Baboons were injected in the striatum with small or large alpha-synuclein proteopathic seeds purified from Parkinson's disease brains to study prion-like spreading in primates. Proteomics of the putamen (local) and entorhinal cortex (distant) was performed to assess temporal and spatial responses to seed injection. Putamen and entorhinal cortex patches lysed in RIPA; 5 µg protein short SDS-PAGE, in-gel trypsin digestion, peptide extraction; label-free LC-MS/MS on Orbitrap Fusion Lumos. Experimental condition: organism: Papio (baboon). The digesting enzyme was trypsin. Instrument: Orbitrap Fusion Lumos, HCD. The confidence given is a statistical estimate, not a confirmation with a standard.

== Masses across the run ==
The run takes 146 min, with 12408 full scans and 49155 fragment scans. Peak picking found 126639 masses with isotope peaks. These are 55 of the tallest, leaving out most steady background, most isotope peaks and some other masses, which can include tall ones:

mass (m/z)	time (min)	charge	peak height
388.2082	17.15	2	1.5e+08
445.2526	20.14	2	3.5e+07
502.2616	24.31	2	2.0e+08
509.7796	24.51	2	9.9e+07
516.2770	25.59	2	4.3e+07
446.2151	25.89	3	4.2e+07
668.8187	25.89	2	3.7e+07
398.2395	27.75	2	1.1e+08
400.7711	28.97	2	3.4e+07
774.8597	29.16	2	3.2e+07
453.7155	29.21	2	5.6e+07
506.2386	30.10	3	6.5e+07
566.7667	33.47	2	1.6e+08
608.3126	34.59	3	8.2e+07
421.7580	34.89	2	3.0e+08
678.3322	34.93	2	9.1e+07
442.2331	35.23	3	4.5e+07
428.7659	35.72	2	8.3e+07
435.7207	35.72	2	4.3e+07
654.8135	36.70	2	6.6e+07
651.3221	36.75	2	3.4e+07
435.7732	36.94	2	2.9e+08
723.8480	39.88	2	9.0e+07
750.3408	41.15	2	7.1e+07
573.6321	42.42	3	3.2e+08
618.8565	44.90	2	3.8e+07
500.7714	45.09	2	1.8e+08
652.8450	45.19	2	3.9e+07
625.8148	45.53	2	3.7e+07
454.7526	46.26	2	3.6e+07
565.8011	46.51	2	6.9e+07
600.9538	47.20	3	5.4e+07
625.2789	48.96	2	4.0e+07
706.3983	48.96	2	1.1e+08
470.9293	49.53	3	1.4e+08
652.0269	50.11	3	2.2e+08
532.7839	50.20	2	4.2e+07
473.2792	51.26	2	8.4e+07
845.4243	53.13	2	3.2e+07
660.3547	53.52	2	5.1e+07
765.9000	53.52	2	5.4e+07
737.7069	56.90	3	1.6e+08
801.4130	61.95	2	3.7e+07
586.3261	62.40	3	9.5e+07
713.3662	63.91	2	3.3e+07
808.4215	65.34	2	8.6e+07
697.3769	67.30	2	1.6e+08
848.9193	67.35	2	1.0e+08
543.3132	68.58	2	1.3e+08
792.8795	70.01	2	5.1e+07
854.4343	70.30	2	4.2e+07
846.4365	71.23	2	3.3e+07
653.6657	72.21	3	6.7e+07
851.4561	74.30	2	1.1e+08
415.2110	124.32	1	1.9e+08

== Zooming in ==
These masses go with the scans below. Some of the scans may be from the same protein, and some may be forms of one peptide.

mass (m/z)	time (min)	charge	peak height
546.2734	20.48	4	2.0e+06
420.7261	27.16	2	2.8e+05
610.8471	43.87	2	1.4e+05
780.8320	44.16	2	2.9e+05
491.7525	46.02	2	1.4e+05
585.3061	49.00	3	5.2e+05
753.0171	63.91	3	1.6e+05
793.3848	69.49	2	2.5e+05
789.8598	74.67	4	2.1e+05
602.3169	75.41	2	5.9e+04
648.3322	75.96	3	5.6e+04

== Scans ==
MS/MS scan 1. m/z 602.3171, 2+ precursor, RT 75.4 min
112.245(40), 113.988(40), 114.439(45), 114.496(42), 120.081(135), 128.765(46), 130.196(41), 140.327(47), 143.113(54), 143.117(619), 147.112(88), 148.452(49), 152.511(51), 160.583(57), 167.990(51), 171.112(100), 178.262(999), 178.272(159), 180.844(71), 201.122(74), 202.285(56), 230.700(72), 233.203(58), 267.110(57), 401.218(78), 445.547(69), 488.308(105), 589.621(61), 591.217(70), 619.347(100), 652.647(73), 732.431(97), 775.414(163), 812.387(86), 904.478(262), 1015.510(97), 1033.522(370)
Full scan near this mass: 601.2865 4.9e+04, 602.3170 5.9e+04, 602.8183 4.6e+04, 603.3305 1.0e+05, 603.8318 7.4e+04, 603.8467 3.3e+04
Marked peaks:
- a2, 143.117
- y1, 147.112
- b2, 171.112
- y4, 488.308
- y5, 619.347
- y6, 732.431
- y8, 904.478
- y9-H2O, 1015.510
- y9, 1033.522
Best hit: GIEGDLMDLIK, 99%

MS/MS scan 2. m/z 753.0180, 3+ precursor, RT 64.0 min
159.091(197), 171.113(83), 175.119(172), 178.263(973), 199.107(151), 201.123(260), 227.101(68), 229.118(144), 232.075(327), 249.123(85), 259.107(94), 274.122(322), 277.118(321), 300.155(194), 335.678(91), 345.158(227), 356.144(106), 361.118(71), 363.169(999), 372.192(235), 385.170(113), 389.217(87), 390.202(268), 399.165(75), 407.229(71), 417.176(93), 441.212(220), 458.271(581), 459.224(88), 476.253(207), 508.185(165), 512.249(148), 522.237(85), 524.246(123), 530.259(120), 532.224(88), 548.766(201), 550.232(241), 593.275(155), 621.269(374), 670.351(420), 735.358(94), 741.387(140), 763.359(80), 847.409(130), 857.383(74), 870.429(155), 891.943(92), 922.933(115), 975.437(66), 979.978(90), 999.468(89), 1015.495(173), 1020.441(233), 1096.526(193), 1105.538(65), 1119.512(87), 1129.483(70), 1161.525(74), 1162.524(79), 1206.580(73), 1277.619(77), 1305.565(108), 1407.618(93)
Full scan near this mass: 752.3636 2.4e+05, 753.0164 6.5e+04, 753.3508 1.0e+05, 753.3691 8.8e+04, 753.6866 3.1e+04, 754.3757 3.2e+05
Marked peaks:
- W immonium, 159.091
- y1, 175.119
- y6(2+), 335.678
- int(PEE), 356.144
- int(PDW), 399.165
- y4, 458.271
- int(LPDW), 512.249
- y10(2+), 548.766
- y6, 670.351
- y7, 741.387
- b7, 763.359
- y8, 870.429
- b9, 975.437
- y9, 999.468
- y10, 1096.526
- b10, 1161.525
- b10+i, 1162.524
Best hit: ATGYQELPDWPEEAPDPSVR, 90%

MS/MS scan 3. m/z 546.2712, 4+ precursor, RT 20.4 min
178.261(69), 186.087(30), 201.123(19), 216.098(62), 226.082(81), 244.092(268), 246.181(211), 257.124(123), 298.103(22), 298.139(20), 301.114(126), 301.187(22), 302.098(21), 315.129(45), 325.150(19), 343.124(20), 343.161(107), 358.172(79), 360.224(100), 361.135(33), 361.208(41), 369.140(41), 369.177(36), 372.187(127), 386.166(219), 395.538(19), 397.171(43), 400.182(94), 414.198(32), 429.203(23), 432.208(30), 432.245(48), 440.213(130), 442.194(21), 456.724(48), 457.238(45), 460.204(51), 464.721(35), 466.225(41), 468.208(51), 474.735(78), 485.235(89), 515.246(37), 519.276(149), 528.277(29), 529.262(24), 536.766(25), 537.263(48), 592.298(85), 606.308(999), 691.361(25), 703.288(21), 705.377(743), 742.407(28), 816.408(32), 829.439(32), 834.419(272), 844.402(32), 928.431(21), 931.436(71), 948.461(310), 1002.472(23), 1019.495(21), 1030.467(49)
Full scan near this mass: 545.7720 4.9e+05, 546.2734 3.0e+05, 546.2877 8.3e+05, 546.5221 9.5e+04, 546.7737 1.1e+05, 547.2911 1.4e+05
Marked peaks:
- y7(2+), 432.208
- y4, 519.276
- y9-H2O(2+), 536.766
- y9-NH3(2+), 537.263
- y5, 606.308
- y8-NH3, 1002.472
- y8, 1019.495
Best hit: IGHPDSKDIEARQESLAC(cam)R, 60%
Probable second peptide in the scan: AANEVSSADVK, charge 2, m/z 545.77; its peaks: y2 246.181, b3 257.124, y3 361.208, b4 386.166, y4 432.245, b5 485.235, y7 705.377, y8 834.419, y9 948.461

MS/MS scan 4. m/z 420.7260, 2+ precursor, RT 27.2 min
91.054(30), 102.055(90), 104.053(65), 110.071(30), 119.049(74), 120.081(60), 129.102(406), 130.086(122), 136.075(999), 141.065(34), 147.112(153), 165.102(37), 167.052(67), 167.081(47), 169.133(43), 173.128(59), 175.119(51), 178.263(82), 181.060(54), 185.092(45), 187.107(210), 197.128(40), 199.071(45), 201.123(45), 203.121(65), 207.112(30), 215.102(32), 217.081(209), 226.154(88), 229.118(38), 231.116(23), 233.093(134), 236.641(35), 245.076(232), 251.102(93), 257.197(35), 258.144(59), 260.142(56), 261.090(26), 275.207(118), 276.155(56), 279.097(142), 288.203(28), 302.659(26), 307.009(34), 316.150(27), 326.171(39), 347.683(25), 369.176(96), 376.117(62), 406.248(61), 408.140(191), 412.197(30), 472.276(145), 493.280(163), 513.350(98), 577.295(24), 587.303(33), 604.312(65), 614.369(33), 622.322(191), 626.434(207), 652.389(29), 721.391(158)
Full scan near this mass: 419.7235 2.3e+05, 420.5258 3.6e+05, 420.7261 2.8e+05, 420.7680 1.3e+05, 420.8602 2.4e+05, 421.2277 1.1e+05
Marked peaks:
- E immonium, 102.055
- y1-H2O, 129.102
- y1-NH3, 130.086
- y1, 147.112
- a2, 187.107
- b2, 215.102
- y4(2+), 236.641
- y2-H2O, 258.144
- y2, 276.155
- b4, 369.176
- y4, 472.276
Best hit: VDPGVPEK, 90%
Probable second peptide in the scan: YDEMVESMKK, charge 3, m/z 420.53; its peaks: y2 275.207, b2 279.097, y3 406.248, b3 408.140, y4 493.280, y5 622.322, y6 721.391

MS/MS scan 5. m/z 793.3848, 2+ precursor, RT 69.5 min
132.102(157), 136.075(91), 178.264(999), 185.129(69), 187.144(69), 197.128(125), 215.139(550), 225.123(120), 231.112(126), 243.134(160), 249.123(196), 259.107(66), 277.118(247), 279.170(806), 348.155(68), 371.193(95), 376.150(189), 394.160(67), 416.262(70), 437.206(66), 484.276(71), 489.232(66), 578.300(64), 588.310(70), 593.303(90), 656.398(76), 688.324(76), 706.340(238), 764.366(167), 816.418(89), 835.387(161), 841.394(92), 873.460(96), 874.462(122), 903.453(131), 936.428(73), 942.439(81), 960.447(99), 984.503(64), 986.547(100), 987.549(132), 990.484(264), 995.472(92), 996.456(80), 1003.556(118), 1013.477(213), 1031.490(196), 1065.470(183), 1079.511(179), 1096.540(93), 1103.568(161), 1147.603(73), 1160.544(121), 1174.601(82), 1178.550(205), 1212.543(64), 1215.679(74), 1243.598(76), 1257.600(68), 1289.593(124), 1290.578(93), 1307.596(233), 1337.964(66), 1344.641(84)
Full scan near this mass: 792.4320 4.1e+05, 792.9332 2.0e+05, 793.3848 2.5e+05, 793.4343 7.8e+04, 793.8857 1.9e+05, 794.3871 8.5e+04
Marked peaks:
- y1, 132.102
- a2, 215.139
- b2-H2O, 225.123
- b2, 243.134
- y2, 279.170
- int(AFE), 348.155
- b7-H2O, 841.394
- b8-H2O, 942.439
- b8, 960.447
- y8, 984.503
- b9-H2O, 1013.477
- b9, 1031.490
- b10-H2O, 1160.544
- b10, 1178.550
- b11-H2O, 1289.593
- b11-NH3, 1290.578
- b11, 1307.596
Best hit: ELTEEKETAFEFL, 99%

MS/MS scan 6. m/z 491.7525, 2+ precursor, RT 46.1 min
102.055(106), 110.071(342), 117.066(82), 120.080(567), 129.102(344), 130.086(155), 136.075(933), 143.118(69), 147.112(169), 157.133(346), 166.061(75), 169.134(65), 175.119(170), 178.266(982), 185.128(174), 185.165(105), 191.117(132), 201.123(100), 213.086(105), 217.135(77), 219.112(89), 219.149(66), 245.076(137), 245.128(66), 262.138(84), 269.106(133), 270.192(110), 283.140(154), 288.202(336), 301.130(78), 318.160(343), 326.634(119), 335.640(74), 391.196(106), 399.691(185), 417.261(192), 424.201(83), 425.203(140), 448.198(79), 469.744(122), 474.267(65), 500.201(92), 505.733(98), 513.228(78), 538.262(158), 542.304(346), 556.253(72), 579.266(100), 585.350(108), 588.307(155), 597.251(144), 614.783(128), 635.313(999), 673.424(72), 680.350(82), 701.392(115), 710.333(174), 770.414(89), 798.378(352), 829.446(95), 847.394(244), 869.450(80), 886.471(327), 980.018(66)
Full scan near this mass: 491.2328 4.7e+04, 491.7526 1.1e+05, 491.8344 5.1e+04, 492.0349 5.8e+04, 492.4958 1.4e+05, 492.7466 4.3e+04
Marked peaks:
- E immonium, 102.055
- F immonium, 120.080
- Y immonium, 136.075
- a2, 157.133
- y1, 175.119
- b2, 185.128
- y5(2+), 318.160
- y3, 391.196
- y6(2+), 399.691
- y4, 538.262
- y5, 635.313
- y6, 798.378
Best hit: ALYPFESR, 99%

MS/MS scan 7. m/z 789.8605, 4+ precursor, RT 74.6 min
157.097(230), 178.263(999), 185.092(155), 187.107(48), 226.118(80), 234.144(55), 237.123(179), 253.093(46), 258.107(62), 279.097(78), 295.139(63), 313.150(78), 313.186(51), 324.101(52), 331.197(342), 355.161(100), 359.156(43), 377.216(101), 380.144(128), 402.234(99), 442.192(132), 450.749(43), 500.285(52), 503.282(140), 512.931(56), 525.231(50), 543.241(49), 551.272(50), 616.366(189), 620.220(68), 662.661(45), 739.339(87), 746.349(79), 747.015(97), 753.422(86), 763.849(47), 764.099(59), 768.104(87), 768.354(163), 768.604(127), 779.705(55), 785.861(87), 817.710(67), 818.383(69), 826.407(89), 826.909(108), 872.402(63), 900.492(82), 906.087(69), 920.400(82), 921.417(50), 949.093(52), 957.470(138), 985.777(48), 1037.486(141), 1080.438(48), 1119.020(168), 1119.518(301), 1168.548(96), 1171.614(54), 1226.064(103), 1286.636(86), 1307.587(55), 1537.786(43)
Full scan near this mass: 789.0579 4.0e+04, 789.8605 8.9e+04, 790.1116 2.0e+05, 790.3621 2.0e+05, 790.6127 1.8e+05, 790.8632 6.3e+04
Marked peaks:
- a2, 157.097
- b2, 185.092
- int(PQ), 226.118
- y2, 234.144
- int(DH), 253.093
- int(QE), 258.107
- int(YD), 279.097
- b3-H2O, 295.139
- b3, 313.150
- y3-H2O, 313.186
- int(YC(cam)), 324.101
- y3, 331.197
- int(PQE), 355.161
- int(QET), 359.156
- y7(2+), 377.216
- int(TYD), 380.144
- y4, 402.234
- b4, 442.192
- y8(2+), 450.749
- y9(2+), 500.285
- y5, 503.282
- y14(3+), 512.931
- b5-H2O, 525.231
- b5, 543.241
- y15(3+), 551.272
- y6, 616.366
- y19(3+), 746.349
- y7, 753.422
- y26(4+), 768.104
- y26(4+)+i, 768.354
- y26(4+)+2i, 768.604
- y21(3+), 817.710
- y15(2+), 826.407
- y15(2+)+i, 826.909
- y8, 900.492
- b8, 920.400
- y17(2+), 957.470
- y18(2+), 1037.486
- y19(2+), 1119.020
- y19(2+)+i, 1119.518
- y20(2+), 1168.548
- y11, 1171.614
- y21(2+), 1226.064
- y12, 1286.636
- y22(2+), 1307.587
Best hit: SPQETYDVYC(cam)YVDHLDGDVFHLTAPSK, 99%

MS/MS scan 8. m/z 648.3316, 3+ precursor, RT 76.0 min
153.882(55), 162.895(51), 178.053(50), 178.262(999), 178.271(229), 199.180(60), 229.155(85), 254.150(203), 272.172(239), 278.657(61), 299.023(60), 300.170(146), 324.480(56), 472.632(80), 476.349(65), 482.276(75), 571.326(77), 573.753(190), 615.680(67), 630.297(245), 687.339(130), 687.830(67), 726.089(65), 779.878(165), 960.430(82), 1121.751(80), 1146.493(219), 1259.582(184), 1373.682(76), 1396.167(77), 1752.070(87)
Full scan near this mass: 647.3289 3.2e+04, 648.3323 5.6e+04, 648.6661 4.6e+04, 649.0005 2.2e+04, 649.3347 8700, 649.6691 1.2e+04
Marked peaks:
- b3-H2O, 254.150
- y2, 272.172
- b5, 571.326
- y9(2+), 573.753
- y10(2+), 630.297
- y12(2+), 779.878
- y7, 960.430
- y9, 1146.493
- y10, 1259.582
Best hit: ASILWLIGEYC(cam)EHVPR, 90%

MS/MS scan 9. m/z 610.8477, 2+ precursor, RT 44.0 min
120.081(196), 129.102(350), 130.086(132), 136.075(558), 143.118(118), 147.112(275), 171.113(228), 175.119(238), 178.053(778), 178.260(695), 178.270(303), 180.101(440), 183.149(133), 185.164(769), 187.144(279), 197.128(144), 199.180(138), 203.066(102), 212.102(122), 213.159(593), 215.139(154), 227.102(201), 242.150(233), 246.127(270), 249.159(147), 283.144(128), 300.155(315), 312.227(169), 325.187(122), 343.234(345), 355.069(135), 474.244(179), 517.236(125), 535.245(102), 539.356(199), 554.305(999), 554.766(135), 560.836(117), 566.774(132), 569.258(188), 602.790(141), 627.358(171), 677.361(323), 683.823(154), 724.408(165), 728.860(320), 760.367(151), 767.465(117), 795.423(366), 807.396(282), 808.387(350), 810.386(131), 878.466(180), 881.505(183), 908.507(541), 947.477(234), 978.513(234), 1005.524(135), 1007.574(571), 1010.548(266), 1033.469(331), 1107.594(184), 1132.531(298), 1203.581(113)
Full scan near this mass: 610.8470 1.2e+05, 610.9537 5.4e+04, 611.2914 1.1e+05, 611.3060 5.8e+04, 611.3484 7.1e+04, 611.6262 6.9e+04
Marked peaks:
- y1-H2O, 129.102
- y1-NH3, 130.086
- y1, 147.112
- a2, 183.149
- y3, 343.234
- y5, 539.356
- y10(2+), 554.305
- y7, 767.465
- b8, 878.466
- y8, 881.505
- y9, 1010.548
- y10, 1107.594
Best hit: IPENEVPVPVK, 99%

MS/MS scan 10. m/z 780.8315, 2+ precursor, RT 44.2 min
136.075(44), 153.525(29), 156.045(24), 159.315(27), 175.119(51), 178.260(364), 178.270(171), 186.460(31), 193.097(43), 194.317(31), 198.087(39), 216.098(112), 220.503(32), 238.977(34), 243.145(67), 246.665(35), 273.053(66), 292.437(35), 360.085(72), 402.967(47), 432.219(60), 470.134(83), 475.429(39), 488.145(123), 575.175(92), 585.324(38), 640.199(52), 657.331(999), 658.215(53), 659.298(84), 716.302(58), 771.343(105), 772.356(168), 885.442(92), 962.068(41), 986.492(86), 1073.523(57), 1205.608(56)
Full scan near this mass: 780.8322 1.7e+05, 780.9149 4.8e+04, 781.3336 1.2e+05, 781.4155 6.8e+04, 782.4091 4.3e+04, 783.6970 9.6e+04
Marked peaks:
- y1, 175.119
- int(SQ-H2O), 198.087
- int(SQ), 216.098
- b2, 273.053
- b3, 360.085
- y4, 432.219
- b4-H2O, 470.134
- b4, 488.145
- b5, 575.175
- y7, 657.331
- b6-H2O, 658.215
- y8, 772.356
- y9, 885.442
- y10, 986.492
- y11, 1073.523
Best hit: C(pyrocam)ESQSTLDPGAGEAR, 75%

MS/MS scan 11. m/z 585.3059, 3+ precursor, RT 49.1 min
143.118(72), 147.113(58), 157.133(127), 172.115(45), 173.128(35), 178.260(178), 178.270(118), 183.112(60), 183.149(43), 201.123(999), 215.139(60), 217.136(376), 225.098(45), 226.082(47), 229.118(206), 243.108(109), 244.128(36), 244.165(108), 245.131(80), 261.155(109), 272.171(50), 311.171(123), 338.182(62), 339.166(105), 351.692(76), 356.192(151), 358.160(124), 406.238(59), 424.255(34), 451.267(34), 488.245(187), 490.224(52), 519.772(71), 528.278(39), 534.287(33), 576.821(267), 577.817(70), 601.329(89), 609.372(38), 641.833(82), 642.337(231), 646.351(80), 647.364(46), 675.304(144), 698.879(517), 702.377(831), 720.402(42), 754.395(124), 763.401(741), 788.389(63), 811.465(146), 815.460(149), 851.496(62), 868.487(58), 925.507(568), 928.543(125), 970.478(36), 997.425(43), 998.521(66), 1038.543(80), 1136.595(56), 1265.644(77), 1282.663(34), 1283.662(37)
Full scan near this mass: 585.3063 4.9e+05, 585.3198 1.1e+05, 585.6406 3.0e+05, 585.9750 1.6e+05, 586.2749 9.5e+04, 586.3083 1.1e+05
Marked peaks:
- y1, 147.113
- a2, 201.123
- b2, 229.118
- int(QN), 243.108
- y2-NH3, 244.128
- y2, 261.155
- b3, 358.160
- y4, 490.224
- int(EIER), 528.278
- y10(2+), 577.817
- y11(2+), 642.337
- y6, 675.304
- y12(2+), 698.879
- y13-H2O(2+), 754.395
- y13(2+), 763.401
- y7, 788.389
- y9, 998.521
- y11, 1283.662
Best hit: DLEIERPILGQNDNK, 99%

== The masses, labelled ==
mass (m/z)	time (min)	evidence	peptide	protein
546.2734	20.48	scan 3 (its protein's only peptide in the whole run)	IGHPDSKDIEARQESLAC(cam)R (uncertain)	SPTA1, if the peptide is right (rests on one peptide)
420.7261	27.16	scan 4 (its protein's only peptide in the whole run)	VDPGVPEK	KNOP1 (rests on one peptide)
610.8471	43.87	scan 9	IPENEVPVPVK	ITSN1
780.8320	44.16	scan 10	C(pyrocam)ESQSTLDPGAGEAR (uncertain)	NPTX1, if the peptide is right
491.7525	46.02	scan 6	ALYPFESR	ITSN1
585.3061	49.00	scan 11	DLEIERPILGQNDNK	NDRG3
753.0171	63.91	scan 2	ATGYQELPDWPEEAPDPSVR	AP3B2
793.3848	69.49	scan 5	ELTEEKETAFEFL	MDH1
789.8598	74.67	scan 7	SPQETYDVYC(cam)YVDHLDGDVFHLTAPSK	VCAN
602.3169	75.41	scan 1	GIEGDLMDLIK	CPPED1
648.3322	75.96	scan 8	ASILWLIGEYC(cam)EHVPR	AP3B2

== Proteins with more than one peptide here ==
- Scans 2 and 8: 2 peptides of AP-3 complex subunit beta (AP3B2, A0A2I3N6W2, Papio anubis). These scans cover residues 501-516 and 634-653 of its 1101 residues.
- Scans 6 and 9: 2 peptides of Intersectin-1 (ITSN1, A9CB04, Papio anubis). These scans cover residues 746-753 and 803-813 of its 1720 residues.